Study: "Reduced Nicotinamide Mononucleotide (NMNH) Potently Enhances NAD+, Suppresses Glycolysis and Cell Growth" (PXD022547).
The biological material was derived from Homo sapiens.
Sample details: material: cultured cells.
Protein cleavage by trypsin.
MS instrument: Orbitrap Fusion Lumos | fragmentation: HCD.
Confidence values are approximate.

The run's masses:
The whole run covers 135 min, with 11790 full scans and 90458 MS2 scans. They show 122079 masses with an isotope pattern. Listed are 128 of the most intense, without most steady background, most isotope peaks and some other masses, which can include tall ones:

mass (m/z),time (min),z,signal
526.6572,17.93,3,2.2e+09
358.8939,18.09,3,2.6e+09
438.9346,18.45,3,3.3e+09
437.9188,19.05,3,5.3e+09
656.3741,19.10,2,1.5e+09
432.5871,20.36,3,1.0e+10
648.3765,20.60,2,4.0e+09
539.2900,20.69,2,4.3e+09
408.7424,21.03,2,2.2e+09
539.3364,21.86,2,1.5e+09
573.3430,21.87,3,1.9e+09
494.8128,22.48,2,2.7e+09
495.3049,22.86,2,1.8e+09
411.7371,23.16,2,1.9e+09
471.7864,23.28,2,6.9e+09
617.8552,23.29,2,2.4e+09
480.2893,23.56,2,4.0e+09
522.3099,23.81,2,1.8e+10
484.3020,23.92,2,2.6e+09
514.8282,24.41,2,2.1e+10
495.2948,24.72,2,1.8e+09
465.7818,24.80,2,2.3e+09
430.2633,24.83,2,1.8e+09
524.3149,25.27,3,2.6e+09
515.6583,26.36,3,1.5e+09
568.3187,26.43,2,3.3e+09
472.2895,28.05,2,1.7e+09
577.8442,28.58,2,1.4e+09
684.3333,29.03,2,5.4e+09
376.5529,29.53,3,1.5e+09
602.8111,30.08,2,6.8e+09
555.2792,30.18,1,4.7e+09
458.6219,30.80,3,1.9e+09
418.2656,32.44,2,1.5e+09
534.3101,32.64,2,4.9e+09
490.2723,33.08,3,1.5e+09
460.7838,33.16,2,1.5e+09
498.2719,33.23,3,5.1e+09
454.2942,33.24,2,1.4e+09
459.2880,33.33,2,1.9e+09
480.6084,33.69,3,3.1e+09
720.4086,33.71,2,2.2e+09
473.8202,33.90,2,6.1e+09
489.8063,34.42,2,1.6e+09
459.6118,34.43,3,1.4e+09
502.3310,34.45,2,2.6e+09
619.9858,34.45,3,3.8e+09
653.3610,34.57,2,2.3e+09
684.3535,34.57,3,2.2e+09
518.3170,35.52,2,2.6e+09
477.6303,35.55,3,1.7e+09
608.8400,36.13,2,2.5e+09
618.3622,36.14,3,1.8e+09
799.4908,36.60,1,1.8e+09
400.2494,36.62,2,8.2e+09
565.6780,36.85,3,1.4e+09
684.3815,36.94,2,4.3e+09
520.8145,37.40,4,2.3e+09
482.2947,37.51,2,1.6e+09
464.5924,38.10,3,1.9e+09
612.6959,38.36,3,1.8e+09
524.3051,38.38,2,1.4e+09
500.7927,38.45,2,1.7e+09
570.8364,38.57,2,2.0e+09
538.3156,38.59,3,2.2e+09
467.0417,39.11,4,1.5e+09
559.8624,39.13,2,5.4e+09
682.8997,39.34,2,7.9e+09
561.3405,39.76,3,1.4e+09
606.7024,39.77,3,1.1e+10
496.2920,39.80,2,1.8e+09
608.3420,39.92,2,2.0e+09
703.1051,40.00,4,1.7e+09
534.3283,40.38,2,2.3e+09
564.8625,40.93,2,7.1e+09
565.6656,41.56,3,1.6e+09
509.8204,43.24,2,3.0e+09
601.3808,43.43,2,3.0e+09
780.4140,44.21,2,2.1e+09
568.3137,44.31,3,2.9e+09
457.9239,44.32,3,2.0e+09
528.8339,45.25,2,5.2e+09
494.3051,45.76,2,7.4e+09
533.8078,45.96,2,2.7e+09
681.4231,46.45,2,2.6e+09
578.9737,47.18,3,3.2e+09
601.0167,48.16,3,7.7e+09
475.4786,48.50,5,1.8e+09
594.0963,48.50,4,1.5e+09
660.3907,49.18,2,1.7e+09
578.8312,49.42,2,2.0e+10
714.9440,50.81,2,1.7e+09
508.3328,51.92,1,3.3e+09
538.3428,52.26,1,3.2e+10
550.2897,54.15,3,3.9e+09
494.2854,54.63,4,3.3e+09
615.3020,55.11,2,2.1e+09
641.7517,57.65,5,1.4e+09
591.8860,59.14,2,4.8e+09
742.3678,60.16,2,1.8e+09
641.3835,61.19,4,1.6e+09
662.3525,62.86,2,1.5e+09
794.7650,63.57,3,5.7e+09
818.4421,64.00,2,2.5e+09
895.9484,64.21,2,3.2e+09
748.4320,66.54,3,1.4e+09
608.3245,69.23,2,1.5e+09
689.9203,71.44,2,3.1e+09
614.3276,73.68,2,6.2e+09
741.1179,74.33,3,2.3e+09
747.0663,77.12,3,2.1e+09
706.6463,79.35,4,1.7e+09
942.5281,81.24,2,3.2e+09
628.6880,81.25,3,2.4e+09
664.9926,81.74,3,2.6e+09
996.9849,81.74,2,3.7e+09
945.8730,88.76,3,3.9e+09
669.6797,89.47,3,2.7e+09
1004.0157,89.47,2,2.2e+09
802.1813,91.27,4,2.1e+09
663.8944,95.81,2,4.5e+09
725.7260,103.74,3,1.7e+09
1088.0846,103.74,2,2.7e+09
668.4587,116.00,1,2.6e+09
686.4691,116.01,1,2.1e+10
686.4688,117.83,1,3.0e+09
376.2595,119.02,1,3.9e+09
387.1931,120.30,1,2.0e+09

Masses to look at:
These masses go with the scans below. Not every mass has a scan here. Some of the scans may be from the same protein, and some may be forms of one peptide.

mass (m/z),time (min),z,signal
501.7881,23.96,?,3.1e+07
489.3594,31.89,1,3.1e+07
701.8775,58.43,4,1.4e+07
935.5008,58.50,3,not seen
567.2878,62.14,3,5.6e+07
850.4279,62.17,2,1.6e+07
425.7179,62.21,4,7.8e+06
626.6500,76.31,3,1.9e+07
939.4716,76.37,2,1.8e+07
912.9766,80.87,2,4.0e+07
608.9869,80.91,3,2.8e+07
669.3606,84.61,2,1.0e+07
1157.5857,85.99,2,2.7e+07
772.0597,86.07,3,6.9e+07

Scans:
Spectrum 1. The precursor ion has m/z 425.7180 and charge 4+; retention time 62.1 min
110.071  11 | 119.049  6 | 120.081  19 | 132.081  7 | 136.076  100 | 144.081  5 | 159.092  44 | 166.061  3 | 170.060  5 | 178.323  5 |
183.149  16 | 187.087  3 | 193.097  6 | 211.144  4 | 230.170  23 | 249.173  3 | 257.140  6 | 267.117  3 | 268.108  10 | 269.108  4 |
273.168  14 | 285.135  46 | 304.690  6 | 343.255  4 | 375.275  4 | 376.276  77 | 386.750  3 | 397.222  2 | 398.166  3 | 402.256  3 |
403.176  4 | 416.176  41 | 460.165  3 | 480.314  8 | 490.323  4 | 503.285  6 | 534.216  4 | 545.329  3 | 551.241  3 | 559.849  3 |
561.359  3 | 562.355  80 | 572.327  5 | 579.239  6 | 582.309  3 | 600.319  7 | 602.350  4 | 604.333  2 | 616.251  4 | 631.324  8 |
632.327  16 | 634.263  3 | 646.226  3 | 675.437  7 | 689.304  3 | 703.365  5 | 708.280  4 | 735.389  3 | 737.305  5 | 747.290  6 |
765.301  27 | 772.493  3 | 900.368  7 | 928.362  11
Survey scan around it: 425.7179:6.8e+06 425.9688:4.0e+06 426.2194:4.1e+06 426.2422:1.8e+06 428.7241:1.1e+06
Peak assignments: 376.276 = y1, 562.355 = y2, 675.437 = y3, 772.493 = y4, 386.750 = y4 2+, 285.135 = b2, 416.176 = b3, 579.239 = b4, 708.280 = b5, 765.301 = b6, 928.362 = b7, 545.329 = y2-NH3, 273.168 = y2-NH3 2+, 398.166 = b3-H2O, 747.290 = b6-H2O, 257.140 = a2, 551.241 = a4, 737.305 = a6, 900.368 = a7, 183.149 = internal-PL-CO, 211.144 = internal-PL, 269.108 = internal-HM, 397.222 = internal-PLW, 110.071 = immonium H, 120.081 = immonium F, 136.076 = immonium Y, 159.092 = immonium W, 230.170 = tag ion
Putative peptide: FHMYEGYPLWK[TMT6plex]
Chance of being right: 99%
Source protein: Purine nucleoside phosphorylase (PNP, P00491)

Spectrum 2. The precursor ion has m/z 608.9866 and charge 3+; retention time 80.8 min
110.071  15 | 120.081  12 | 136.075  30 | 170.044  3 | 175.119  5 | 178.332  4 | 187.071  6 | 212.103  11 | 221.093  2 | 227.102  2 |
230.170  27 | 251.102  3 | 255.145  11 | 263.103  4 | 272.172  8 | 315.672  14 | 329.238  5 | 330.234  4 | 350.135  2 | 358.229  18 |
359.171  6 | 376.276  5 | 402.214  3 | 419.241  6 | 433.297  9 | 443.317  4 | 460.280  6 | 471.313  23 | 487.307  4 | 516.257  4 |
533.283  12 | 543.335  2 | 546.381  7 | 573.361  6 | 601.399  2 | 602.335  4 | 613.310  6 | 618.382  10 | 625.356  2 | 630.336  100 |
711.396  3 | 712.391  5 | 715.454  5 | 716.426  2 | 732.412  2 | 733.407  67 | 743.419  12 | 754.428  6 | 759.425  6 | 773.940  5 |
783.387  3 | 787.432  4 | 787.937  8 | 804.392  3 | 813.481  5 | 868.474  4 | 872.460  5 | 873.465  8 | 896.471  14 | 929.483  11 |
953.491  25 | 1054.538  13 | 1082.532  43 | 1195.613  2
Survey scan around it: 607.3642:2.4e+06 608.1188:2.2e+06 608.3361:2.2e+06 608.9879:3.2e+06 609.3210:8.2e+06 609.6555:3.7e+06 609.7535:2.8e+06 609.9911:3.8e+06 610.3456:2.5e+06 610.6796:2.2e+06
Peak assignments: 175.119 = y1, 272.172 = y2, 419.241 = y3, 533.283 = y4, 630.336 = y5, 315.672 = y5 2+, 743.419 = y6, 872.460 = y7, 929.483 = y8, 358.229 = b1, 471.313 = b2, 618.382 = b3, 733.407 = b4, 896.471 = b5, 953.491 = b6, 1082.532 = b7, 1195.613 = b8, 255.145 = y2-NH3, 402.214 = y3-NH3, 516.257 = y4-NH3, 613.310 = y5-NH3, 330.234 = a1, 443.317 = a2, 868.474 = a5, 1054.538 = a7, 187.071 = internal-GE, 212.103 = internal-PN, 221.093 = internal-YG, 263.103 = internal-FD, 350.135 = internal-YGE, 359.171 = internal-PNF, 120.081 = immonium F, 136.075 = immonium Y, 230.170 = tag ion
Putative peptide: [TMT6plex]-QIFDYGEIPNFPR
Chance of being right: 99%
Source protein: Purine nucleoside phosphorylase (PNP, P00491)

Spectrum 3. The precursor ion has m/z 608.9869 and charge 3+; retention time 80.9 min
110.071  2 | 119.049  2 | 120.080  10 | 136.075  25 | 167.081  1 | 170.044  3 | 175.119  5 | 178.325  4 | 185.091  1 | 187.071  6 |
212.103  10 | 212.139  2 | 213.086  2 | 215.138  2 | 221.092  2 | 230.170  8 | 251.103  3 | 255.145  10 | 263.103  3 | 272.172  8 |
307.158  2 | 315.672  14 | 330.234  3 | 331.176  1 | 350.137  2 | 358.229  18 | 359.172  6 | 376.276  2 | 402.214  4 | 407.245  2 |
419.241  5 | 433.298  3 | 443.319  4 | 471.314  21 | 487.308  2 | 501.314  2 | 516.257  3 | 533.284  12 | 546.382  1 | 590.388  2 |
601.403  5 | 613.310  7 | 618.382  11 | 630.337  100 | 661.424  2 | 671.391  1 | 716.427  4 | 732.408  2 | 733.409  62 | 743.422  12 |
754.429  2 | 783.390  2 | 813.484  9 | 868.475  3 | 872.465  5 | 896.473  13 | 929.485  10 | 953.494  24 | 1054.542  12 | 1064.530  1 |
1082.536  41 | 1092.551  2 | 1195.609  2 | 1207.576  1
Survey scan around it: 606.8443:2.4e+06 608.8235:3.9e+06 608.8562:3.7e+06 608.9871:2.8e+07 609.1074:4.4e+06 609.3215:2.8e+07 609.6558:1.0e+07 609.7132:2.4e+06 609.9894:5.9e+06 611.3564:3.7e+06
Same precursor as scan 2 and at about the same time. Shared peaks include that scan's y2, y3, y4, y5, y5 2+, y6, y7 and y8.
Peak assignments: 175.119 = y1, 272.172 = y2, 419.241 = y3, 533.284 = y4, 630.337 = y5, 315.672 = y5 2+, 743.422 = y6, 872.465 = y7, 929.485 = y8, 1092.551 = y9, 1207.576 = y10, 358.229 = b1, 471.314 = b2, 618.382 = b3, 733.409 = b4, 896.473 = b5, 953.494 = b6, 1082.536 = b7, 255.145 = y2-NH3, 402.214 = y3-NH3, 516.257 = y4-NH3, 613.310 = y5-NH3, 307.158 = y5-NH3 2+, 1064.530 = b7-H2O, 330.234 = a1, 443.319 = a2, 590.388 = a3, 868.475 = a5, 1054.542 = a7, 187.071 = internal-GE, 212.103 = internal-PN, 221.092 = internal-YG, 263.103 = internal-FD, 350.137 = internal-YGE, 359.172 = internal-PNF, 120.080 = immonium F, 136.075 = immonium Y, 230.170 = tag ion
Putative peptide: [TMT6plex]-QIFDYGEIPNFPR
Chance of being right: 99%
Source protein: Purine nucleoside phosphorylase (PNP, P00491)

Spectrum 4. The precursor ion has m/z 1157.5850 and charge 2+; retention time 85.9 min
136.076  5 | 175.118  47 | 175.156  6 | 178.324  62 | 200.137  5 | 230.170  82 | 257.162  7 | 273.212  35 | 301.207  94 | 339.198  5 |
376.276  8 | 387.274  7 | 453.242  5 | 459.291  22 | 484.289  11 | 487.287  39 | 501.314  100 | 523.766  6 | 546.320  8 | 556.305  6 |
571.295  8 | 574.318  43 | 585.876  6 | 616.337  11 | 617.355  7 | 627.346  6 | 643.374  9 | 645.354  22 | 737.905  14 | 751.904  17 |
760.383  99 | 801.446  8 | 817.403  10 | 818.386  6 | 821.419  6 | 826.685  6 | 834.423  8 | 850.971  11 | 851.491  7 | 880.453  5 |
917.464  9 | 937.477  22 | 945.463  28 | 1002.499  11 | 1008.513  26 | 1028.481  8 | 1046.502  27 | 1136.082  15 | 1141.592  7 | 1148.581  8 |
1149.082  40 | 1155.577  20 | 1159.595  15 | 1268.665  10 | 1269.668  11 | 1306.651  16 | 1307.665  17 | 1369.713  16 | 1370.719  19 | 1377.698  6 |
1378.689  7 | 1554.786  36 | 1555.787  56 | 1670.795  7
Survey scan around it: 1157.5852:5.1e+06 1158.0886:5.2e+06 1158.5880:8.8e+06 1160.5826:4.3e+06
Peak assignments: 175.118 = y1, 387.274 = y3, 501.314 = y4, 616.337 = y5, 880.453 = y7, 937.477 = y8, 1008.513 = y9, 1155.577 = y10, 1268.665 = y11, 1369.713 = y12, 1554.786 = y14, 301.207 = b1, 487.287 = b2, 574.318 = b3, 645.354 = b4, 760.383 = b5, 817.403 = b6, 945.463 = b7, 1046.502 = b8, 1159.595 = b9, 1306.651 = b10, 1377.698 = b11, 257.162 = y2-NH3, 484.289 = y4-NH3, 556.305 = b3-H2O, 627.346 = b4-H2O, 1141.592 = b9-H2O, 273.212 = a1, 459.291 = a2, 546.320 = a3, 917.464 = a7, 1148.581 = p-H2O 2+, 1149.082 = p-NH3 2+, 136.076 = immonium Y, 230.170 = tag ion, 1269.668 = y11 isotope, 1307.665 = b10 isotope, 1370.719 = y12 isotope, 1378.689 = b11 isotope, 1555.787 = y14 isotope
Putative peptide: [TMT6plex]-AWSADGQTLFAGYTDNLVR
Chance of being right: 99%
Source protein: Small ribosomal subunit protein RACK1 (RACK1, P63244)

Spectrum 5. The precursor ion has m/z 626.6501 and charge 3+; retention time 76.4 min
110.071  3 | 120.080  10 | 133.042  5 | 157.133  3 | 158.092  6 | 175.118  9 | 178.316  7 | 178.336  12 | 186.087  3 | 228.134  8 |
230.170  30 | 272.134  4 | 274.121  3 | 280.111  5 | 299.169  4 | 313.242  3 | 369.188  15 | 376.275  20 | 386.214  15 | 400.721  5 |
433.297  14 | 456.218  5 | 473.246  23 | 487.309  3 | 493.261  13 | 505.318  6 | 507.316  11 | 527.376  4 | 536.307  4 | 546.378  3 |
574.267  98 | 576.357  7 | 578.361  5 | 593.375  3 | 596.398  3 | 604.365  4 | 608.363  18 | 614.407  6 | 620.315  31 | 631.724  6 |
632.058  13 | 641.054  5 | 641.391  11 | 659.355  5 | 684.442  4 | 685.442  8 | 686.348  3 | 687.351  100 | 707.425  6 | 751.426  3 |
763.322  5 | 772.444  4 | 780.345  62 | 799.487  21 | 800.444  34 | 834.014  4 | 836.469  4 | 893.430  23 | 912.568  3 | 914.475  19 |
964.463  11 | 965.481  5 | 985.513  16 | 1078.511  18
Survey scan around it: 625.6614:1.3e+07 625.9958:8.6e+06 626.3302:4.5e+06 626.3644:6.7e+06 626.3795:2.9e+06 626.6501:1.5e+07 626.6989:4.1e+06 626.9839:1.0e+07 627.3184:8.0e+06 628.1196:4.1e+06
Peak assignments: 175.118 = y1, 386.214 = y3, 473.246 = y4, 620.315 = y5, 780.345 = y6, 893.430 = y7, 964.463 = y8, 1078.511 = y9, 574.267 = b4, 687.351 = b5, 914.475 = b7, 985.513 = b8, 158.092 = y1-NH3, 272.134 = y2-NH3, 369.188 = y3-NH3, 456.218 = y4-NH3, 763.322 = y6-NH3, 659.355 = a5, 186.087 = internal-NA, 228.134 = internal-IN, 274.121 = internal-LC[Carbamidomethyl], 299.169 = internal-INA, 120.080 = immonium F, 133.042 = immonium C(cam), 230.170 = tag ion
Putative peptide: [TMT6plex]-DGGDIINALC[Carbamidomethyl]FSPNR
Chance of being right: 99%
Source protein: Small ribosomal subunit protein RACK1 (RACK1, P63244)

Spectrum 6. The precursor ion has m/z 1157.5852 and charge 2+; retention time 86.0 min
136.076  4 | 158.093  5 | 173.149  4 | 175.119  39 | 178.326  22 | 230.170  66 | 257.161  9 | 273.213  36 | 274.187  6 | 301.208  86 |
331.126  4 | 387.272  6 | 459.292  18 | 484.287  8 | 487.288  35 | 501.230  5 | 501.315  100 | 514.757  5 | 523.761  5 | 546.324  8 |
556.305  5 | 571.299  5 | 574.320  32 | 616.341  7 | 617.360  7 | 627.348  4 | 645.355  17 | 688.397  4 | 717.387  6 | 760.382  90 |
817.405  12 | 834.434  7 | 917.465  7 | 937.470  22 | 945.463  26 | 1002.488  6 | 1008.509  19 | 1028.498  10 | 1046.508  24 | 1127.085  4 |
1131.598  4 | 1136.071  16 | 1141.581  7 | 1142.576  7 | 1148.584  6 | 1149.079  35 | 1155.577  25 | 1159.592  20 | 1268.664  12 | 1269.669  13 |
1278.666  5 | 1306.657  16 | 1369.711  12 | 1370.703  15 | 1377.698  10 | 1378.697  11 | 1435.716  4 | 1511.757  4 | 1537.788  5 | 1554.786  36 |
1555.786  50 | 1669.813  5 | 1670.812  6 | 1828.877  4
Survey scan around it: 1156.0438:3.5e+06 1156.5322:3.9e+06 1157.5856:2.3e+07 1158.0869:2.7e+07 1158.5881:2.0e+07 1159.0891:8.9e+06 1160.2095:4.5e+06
Same precursor as scan 4 and at about the same time. Recurring here: that scan's y4, y5, y8, y9, y10, y11, y12 and y14.
Peak assignments: 175.119 = y1, 274.187 = y2, 387.272 = y3, 501.315 = y4, 616.341 = y5, 717.387 = y6, 937.470 = y8, 1008.509 = y9, 1155.577 = y10, 1268.664 = y11, 1369.711 = y12, 1554.786 = y14, 1669.813 = y15, 301.208 = b1, 487.288 = b2, 574.320 = b3, 645.355 = b4, 760.382 = b5, 817.405 = b6, 945.463 = b7, 1046.508 = b8, 1159.592 = b9, 1306.657 = b10, 1377.698 = b11, 158.093 = y1-NH3, 257.161 = y2-NH3, 484.287 = y4-NH3, 556.305 = b3-H2O, 627.348 = b4-H2O, 1028.498 = b8-H2O, 1141.581 = b9-H2O, 1142.576 = b9-NH3, 273.213 = a1, 459.292 = a2, 546.324 = a3, 617.360 = a4, 917.465 = a7, 1131.598 = a9, 1278.666 = a10, 1148.584 = p-H2O 2+, 1149.079 = p-NH3 2+, 331.126 = internal-TDN, 136.076 = immonium Y, 230.170 = tag ion, 1269.669 = y11 isotope, 1370.703 = y12 isotope, 1378.697 = b11 isotope, 1555.786 = y14 isotope, 1670.812 = y15 isotope
Putative peptide: [TMT6plex]-AWSADGQTLFAGYTDNLVR
Chance of being right: 99%
Source protein: Small ribosomal subunit protein RACK1 (RACK1, P63244)

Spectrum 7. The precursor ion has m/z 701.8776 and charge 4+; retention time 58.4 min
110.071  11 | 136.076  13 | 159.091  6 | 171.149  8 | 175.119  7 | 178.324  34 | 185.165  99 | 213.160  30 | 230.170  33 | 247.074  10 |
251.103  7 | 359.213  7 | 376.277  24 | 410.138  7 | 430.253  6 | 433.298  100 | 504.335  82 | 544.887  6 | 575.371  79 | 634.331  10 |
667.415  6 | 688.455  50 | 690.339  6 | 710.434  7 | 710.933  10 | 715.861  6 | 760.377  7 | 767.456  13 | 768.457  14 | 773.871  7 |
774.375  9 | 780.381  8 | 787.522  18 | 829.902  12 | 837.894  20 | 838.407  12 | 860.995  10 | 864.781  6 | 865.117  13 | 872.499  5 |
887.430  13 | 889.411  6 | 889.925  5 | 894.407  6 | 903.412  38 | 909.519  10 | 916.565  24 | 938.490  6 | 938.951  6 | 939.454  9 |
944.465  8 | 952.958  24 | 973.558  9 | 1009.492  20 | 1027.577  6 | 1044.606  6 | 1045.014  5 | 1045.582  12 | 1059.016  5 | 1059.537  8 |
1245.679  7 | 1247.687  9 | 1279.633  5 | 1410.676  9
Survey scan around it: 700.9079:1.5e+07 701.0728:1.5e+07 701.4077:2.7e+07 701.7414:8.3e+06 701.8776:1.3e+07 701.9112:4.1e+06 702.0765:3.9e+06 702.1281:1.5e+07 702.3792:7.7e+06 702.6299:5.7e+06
Peak assignments: 376.277 = y1, 433.298 = y2, 504.335 = y3, 575.371 = y4, 688.455 = y5, 787.522 = y6, 916.565 = y7, 1027.577 = y15 2+, 864.781 = y19 3+, 213.160 = b2, 1009.492 = b15 2+, 1059.016 = b16 2+, 185.165 = a2, 247.074 = internal-MD, 410.138 = internal-MDY, 110.071 = immonium H, 136.076 = immonium Y, 230.170 = tag ion, 865.117 = y19 3+ isotope
Putative peptide: VIMDYESLEK[TMT6plex]ANHEEVLAAGK[TMT6plex]
Chance of being right: 90%
Source protein: Purine nucleoside phosphorylase (PNP, P00491)

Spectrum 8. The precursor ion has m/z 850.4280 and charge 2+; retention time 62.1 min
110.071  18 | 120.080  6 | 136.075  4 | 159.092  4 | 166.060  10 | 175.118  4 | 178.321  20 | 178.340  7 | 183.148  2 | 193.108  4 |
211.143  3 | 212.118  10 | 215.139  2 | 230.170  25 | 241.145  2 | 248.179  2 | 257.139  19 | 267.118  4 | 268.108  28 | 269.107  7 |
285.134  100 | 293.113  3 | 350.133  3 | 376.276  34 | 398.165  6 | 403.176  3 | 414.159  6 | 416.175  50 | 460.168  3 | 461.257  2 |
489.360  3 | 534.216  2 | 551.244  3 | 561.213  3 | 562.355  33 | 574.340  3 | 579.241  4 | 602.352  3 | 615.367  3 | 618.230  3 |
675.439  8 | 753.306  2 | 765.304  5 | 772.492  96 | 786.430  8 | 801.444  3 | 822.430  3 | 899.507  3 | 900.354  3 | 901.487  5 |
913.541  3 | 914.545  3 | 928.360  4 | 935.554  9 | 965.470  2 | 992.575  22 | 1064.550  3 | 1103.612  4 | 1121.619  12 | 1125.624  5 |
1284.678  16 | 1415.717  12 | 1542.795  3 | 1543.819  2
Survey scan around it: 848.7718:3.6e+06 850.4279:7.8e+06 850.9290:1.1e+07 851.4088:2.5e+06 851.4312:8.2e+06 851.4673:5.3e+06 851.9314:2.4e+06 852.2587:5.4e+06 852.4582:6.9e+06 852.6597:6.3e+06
The same neutral mass as scan 1, at another charge and at about the same time. The peaks in common include that scan's b3, b4, b6, b7, y1, y2, y3 and y4.
Peak assignments: 376.276 = y1, 562.355 = y2, 675.439 = y3, 772.492 = y4, 935.554 = y5, 992.575 = y6, 1121.619 = y7, 1284.678 = y8, 1415.717 = y9, 285.134 = b2, 416.175 = b3, 579.241 = b4, 765.304 = b6, 928.360 = b7, 1103.612 = y7-H2O, 398.165 = b3-H2O, 257.139 = a2, 551.244 = a4, 183.148 = internal-PL-CO, 211.143 = internal-PL, 269.107 = internal-HM, 293.113 = internal-YE, 350.133 = internal-YEG, 561.213 = internal-HMYE, 110.071 = immonium H, 120.080 = immonium F, 136.075 = immonium Y, 159.092 = immonium W, 230.170 = tag ion
Putative peptide: FHMYEGYPLWK[TMT6plex]
Chance of being right: 99%
Source protein: Purine nucleoside phosphorylase (PNP, P00491)

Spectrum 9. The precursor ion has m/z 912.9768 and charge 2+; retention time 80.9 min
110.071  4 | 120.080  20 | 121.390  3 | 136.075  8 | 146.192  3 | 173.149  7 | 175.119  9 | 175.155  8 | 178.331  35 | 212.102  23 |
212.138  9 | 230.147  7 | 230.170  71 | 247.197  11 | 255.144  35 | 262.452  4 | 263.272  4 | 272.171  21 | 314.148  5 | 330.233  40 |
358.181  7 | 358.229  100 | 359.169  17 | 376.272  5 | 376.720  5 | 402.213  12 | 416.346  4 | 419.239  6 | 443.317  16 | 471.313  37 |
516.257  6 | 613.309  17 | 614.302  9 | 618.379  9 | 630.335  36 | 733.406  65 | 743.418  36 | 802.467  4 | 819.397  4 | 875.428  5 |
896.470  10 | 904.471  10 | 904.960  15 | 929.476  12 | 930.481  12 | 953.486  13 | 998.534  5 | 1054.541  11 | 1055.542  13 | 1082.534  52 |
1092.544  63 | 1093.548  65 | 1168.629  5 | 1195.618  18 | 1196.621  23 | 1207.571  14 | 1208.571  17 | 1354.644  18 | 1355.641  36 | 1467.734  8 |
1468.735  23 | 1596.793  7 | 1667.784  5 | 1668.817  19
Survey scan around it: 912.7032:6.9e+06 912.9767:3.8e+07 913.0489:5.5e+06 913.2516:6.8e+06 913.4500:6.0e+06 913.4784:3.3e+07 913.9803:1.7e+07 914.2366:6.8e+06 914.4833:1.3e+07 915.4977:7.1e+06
Same neutral mass as scan 3, in a different charge state and at about the same time. Shared peaks include that scan's y1, y2, y3, y5, y6, y8, y9 and y10.
Peak assignments: 175.119 = y1, 272.171 = y2, 419.239 = y3, 630.335 = y5, 743.418 = y6, 929.476 = y8, 1092.544 = y9, 1207.571 = y10, 1354.644 = y11, 1467.734 = y12, 358.229 = b1, 471.313 = b2, 618.379 = b3, 733.406 = b4, 896.470 = b5, 953.486 = b6, 1082.534 = b7, 1195.618 = b8, 255.144 = y2-NH3, 402.213 = y3-NH3, 516.257 = y4-NH3, 613.309 = y5-NH3, 330.233 = a1, 443.317 = a2, 1054.541 = a7, 904.471 = p-NH3 2+, 212.102 = internal-PN, 359.169 = internal-PNF, 120.080 = immonium F, 136.075 = immonium Y, 230.170 = tag ion, 930.481 = y8 isotope, 1055.542 = a7 isotope, 1093.548 = y9 isotope, 1196.621 = b8 isotope, 1208.571 = y10 isotope
Putative peptide: [TMT6plex]-QIFDYGEIPNFPR
Chance of being right: 99%
Source protein: Purine nucleoside phosphorylase (PNP, P00491)

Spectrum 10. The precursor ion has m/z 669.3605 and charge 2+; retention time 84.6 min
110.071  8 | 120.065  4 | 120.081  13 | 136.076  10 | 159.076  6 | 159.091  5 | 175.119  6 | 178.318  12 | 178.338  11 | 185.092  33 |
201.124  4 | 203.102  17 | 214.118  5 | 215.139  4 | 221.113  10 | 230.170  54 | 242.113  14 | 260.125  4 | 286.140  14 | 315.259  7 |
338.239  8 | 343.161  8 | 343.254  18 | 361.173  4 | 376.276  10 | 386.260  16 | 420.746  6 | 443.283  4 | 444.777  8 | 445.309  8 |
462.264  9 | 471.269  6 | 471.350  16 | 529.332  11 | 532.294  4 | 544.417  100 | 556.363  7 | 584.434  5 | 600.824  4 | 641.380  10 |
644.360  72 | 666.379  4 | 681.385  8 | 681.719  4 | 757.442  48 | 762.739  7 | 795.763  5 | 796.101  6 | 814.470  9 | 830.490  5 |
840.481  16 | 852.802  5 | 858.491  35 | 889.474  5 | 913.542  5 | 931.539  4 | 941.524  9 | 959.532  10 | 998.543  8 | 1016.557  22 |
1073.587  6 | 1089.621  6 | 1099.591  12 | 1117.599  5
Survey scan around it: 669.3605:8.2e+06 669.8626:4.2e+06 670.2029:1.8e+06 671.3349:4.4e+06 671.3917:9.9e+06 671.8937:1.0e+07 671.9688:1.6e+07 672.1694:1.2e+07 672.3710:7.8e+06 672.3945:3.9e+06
Peak assignments: 120.065 = y1, 221.113 = y2, 343.254 = b1, 529.332 = b2, 644.360 = b3, 757.442 = b4, 858.491 = b5, 959.532 = b6, 1016.557 = b7, 1117.599 = b8, 203.102 = y2-H2O, 361.173 = y4-H2O, 840.481 = b5-H2O, 941.524 = b6-H2O, 998.543 = b7-H2O, 1099.591 = b8-H2O, 315.259 = a1, 830.490 = a5, 931.539 = a6, 242.113 = internal-TTG-H2O, 260.125 = internal-TTG, 159.091 = immonium W, 230.170 = tag ion
Putative peptide: [TMT6plex]-LWDLTTGTTT
Chance of being right: 99%
Source protein: Small ribosomal subunit protein RACK1 (RACK1, P63244)

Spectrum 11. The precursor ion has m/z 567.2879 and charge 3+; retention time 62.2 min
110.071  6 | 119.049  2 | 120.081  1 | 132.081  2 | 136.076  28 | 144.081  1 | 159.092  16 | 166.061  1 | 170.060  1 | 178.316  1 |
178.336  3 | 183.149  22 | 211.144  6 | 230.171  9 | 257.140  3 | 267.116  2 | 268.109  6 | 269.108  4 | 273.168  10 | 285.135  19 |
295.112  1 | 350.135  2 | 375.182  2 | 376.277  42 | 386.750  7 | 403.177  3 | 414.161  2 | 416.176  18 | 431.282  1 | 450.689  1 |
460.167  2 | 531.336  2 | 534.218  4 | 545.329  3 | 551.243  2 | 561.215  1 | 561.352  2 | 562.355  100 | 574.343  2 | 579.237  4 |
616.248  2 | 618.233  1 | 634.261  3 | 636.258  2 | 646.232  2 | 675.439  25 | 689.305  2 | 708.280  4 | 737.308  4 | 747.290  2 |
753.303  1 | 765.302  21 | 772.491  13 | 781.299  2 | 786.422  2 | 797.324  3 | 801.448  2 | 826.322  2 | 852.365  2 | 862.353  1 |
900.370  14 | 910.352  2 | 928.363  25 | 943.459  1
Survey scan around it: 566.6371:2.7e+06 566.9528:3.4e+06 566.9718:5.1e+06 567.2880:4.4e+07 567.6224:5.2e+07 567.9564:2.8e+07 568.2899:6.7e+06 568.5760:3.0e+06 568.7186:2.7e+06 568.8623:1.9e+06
Same neutral mass as scan 8, at another charge and at about the same time. Recurring here: scan 8's b3, b4, b6, b7, y1, y2, y3 and y4.
Peak assignments: 376.277 = y1, 562.355 = y2, 675.439 = y3, 772.491 = y4, 386.750 = y4 2+, 285.135 = b2, 416.176 = b3, 579.237 = b4, 708.280 = b5, 765.302 = b6, 928.363 = b7, 545.329 = y2-NH3, 273.168 = y2-NH3 2+, 747.290 = b6-H2O, 910.352 = b7-H2O, 257.140 = a2, 551.243 = a4, 737.308 = a6, 900.370 = a7, 183.149 = internal-PL-CO, 211.144 = internal-PL, 267.116 = internal-MY-CO, 269.108 = internal-HM, 295.112 = internal-MY, 350.135 = internal-YEG, 561.215 = internal-HMYE, 110.071 = immonium H, 120.081 = immonium F, 136.076 = immonium Y, 159.092 = immonium W, 230.171 = tag ion
Putative peptide: FHMYEGYPLWK[TMT6plex]
Chance of being right: 99%
Source protein: Purine nucleoside phosphorylase (PNP, P00491)

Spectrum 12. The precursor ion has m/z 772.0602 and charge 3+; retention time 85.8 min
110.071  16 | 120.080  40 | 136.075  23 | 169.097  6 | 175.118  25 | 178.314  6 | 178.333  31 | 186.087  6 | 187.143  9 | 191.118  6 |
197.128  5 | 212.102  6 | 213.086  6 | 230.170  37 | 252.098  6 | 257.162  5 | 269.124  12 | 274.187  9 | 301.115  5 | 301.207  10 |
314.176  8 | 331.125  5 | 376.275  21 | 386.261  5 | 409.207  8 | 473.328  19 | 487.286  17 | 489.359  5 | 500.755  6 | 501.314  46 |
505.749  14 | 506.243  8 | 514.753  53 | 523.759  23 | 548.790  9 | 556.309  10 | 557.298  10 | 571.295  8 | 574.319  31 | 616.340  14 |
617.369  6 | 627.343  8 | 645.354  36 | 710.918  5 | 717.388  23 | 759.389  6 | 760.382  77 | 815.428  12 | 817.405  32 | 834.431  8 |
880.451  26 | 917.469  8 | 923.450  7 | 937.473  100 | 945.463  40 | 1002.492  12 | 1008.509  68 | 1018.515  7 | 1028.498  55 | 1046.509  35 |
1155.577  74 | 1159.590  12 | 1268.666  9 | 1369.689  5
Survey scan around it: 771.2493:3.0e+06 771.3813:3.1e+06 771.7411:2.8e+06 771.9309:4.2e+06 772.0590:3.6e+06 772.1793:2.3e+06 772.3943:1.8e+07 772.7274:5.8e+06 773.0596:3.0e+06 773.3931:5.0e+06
Same neutral mass as scan 6, in a different charge state and at about the same time. Shared peaks include that scan's y2, y4, y5, y6, y8, y9, y10 and y11.
Peak assignments: 175.118 = y1, 274.187 = y2, 501.314 = y4, 616.340 = y5, 717.388 = y6, 880.451 = y7, 937.473 = y8, 1008.509 = y9, 1155.577 = y10, 1268.666 = y11, 301.207 = b1, 487.286 = b2, 574.319 = b3, 645.354 = b4, 760.382 = b5, 817.405 = b6, 945.463 = b7, 1046.509 = b8, 1159.590 = b9, 257.162 = y2-NH3, 556.309 = b3-H2O, 627.343 = b4-H2O, 1028.498 = b8-H2O, 917.469 = a7, 1018.515 = a8, 186.087 = internal-GQ, 301.115 = internal-DGQ, 331.125 = internal-TDN, 120.080 = immonium F, 136.075 = immonium Y, 230.170 = tag ion
Putative peptide: [TMT6plex]-AWSADGQTLFAGYTDNLVR
Chance of being right: 99%
Source protein: Small ribosomal subunit protein RACK1 (RACK1, P63244)

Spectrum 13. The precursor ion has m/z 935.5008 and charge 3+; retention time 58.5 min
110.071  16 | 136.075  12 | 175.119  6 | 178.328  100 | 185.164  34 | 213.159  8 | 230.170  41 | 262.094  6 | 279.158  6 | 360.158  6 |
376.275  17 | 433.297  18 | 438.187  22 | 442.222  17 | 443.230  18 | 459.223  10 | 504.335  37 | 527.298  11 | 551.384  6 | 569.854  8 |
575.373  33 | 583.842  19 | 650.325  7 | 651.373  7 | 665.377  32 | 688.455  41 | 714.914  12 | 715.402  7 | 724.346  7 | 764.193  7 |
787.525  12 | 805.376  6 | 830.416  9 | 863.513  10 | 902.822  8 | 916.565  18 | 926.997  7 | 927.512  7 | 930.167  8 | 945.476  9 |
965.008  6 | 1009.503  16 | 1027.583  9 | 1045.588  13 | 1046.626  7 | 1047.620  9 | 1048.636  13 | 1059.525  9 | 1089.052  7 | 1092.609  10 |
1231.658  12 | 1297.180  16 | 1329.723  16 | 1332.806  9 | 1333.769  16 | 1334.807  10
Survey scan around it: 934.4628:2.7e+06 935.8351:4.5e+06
The same neutral mass as scan 7, at another charge and at about the same time. The peaks in common include that scan's y1, y2, y3, y4, y5, y6, y7 and y15 2+.
Peak assignments: 376.275 = y1, 433.297 = y2, 504.335 = y3, 575.373 = y4, 688.455 = y5, 787.525 = y6, 916.565 = y7, 1027.583 = y15 2+, 213.159 = b2, 459.223 = b4, 1009.503 = b15 2+, 185.164 = a2, 360.158 = internal-IMD, 110.071 = immonium H, 136.075 = immonium Y, 230.170 = tag ion
Putative peptide: VIMDYESLEK[TMT6plex]ANHEEVLAAGK[TMT6plex]
Chance of being right: 99%
Source protein: Purine nucleoside phosphorylase (PNP, P00491)

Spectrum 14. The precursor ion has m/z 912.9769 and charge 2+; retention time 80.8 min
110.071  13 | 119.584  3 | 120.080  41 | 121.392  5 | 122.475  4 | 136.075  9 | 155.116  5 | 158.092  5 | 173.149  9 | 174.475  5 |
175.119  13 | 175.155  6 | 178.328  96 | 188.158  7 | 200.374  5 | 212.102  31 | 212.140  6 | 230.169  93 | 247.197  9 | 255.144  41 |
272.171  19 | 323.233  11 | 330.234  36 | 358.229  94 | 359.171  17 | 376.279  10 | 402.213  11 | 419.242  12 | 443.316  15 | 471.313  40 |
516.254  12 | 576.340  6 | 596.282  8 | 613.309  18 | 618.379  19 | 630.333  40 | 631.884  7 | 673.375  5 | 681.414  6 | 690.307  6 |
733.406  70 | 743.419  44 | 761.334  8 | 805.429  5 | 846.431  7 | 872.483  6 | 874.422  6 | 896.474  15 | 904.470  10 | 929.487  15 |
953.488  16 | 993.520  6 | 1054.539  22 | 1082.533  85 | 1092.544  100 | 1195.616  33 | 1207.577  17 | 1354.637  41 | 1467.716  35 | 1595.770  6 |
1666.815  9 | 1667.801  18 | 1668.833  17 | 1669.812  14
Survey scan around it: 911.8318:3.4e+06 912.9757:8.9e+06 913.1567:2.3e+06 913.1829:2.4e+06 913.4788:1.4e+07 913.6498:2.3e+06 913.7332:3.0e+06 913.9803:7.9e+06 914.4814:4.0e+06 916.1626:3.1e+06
Same precursor as scan 9 and at about the same time. The peaks in common include scan 9's y3, y5, y6, y8, y9, y10, y11 and y12.
Peak assignments: 175.119 = y1, 272.171 = y2, 419.242 = y3, 630.333 = y5, 743.419 = y6, 929.487 = y8, 1092.544 = y9, 1207.577 = y10, 1354.637 = y11, 1467.716 = y12, 358.229 = b1, 471.313 = b2, 618.379 = b3, 733.406 = b4, 896.474 = b5, 953.488 = b6, 1082.533 = b7, 1195.616 = b8, 158.092 = y1-NH3, 255.144 = y2-NH3, 402.213 = y3-NH3, 516.254 = y4-NH3, 613.309 = y5-NH3, 330.234 = a1, 443.316 = a2, 1054.539 = a7, 904.470 = p-NH3 2+, 212.102 = internal-PN, 359.171 = internal-PNF, 120.080 = immonium F, 136.075 = immonium Y, 230.169 = tag ion
Putative peptide: [TMT6plex]-QIFDYGEIPNFPR
Chance of being right: 99%
Source protein: Purine nucleoside phosphorylase (PNP, P00491)

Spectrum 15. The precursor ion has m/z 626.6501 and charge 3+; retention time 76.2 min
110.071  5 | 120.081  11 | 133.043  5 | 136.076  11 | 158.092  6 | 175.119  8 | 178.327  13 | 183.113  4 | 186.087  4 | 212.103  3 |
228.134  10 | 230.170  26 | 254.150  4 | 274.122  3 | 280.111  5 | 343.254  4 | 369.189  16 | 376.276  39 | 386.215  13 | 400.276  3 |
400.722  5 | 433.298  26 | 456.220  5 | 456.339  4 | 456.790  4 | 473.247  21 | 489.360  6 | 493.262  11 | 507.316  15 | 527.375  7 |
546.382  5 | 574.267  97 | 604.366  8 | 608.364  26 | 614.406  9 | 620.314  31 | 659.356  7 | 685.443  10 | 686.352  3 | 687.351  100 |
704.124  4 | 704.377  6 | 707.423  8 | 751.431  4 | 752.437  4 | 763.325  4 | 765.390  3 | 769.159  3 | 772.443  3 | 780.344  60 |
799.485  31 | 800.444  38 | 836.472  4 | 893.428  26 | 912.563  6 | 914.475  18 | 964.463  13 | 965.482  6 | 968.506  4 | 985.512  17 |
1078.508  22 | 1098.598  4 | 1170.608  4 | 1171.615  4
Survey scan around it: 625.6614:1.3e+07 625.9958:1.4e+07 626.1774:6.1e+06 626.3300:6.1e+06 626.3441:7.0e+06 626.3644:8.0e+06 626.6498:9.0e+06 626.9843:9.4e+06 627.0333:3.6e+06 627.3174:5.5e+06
The same precursor as scan 5 and at about the same time. Shared peaks include that scan's y1, y3, y4, y5, y6, y7, y8 and y9.
Peak assignments: 175.119 = y1, 386.215 = y3, 473.247 = y4, 620.314 = y5, 780.344 = y6, 893.428 = y7, 964.463 = y8, 1078.508 = y9, 574.267 = b4, 687.351 = b5, 914.475 = b7, 985.512 = b8, 1098.598 = b9, 158.092 = y1-NH3, 369.189 = y3-NH3, 456.220 = y4-NH3, 763.325 = y6-NH3, 659.356 = a5, 186.087 = internal-NA, 212.103 = internal-PN, 228.134 = internal-IN, 274.122 = internal-LC[Carbamidomethyl], 120.081 = immonium F, 133.043 = immonium C(cam), 230.170 = tag ion
Putative peptide: [TMT6plex]-DGGDIINALC[Carbamidomethyl]FSPNR
Chance of being right: 99%
Source protein: Small ribosomal subunit protein RACK1 (RACK1, P63244)

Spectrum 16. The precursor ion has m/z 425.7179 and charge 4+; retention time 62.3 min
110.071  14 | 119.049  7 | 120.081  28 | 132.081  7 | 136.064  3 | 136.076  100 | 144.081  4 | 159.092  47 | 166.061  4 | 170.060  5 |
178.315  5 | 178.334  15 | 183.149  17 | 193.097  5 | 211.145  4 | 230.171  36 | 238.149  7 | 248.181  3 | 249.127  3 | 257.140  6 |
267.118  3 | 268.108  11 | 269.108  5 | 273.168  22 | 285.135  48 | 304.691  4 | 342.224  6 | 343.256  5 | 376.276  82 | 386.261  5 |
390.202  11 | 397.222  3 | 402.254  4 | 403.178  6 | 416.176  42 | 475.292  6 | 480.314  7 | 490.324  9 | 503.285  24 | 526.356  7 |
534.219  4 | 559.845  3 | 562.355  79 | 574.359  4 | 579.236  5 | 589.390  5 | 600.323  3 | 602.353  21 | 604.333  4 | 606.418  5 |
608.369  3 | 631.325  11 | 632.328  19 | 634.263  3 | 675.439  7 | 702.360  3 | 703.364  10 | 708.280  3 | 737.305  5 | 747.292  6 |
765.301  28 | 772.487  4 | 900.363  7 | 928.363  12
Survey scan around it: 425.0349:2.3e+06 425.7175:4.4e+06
Same precursor as scan 1 and at about the same time. The peaks in common include that scan's b4, b5, b6, b7, y1, y2, y3 and y4.
Peak assignments: 376.276 = y1, 562.355 = y2, 675.439 = y3, 772.487 = y4, 285.135 = b2, 416.176 = b3, 579.236 = b4, 708.280 = b5, 765.301 = b6, 928.363 = b7, 273.168 = y2-NH3 2+, 747.292 = b6-H2O, 257.140 = a2, 737.305 = a6, 183.149 = internal-PL-CO, 211.145 = internal-PL, 269.108 = internal-HM, 397.222 = internal-PLW, 110.071 = immonium H, 120.081 = immonium F, 136.076 = immonium Y, 159.092 = immonium W, 230.171 = tag ion
Putative peptide: FHMYEGYPLWK[TMT6plex]
Chance of being right: 99%
Source protein: Purine nucleoside phosphorylase (PNP, P00491)

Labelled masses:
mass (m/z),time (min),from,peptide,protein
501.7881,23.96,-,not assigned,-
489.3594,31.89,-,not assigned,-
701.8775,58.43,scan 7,VIMDYESLEK[TMT6plex]ANHEEVLAAGK[TMT6plex],PNP
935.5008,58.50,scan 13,VIMDYESLEK[TMT6plex]ANHEEVLAAGK[TMT6plex],PNP
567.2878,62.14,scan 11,FHMYEGYPLWK[TMT6plex],PNP
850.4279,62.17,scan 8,FHMYEGYPLWK[TMT6plex],PNP
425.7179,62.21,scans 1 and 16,FHMYEGYPLWK[TMT6plex],PNP
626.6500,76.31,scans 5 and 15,[TMT6plex]-DGGDIINALC[Carbamidomethyl]FSPNR,RACK1
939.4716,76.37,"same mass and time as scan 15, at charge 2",[TMT6plex]-DGGDIINALC[Carbamidomethyl]FSPNR,RACK1
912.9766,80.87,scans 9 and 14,[TMT6plex]-QIFDYGEIPNFPR,PNP
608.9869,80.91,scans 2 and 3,[TMT6plex]-QIFDYGEIPNFPR,PNP
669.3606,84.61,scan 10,[TMT6plex]-LWDLTTGTTT,RACK1
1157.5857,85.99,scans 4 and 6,[TMT6plex]-AWSADGQTLFAGYTDNLVR,RACK1
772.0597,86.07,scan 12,[TMT6plex]-AWSADGQTLFAGYTDNLVR,RACK1

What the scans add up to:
- Scans 1, 2, 3, 7, 8, 9, 11, 13, 14 and 16: 3 peptides of Purine nucleoside phosphorylase (PNP, P00491). These scans cover residues 46-58, 85-95 and 245-265 of its 289 residues.
- Scans 4, 5, 6, 10, 12 and 15: 3 peptides of Small ribosomal subunit protein RACK1 (RACK1, P63244). These scans cover residues 89-98, 231-245 and 290-308 of its 317 residues.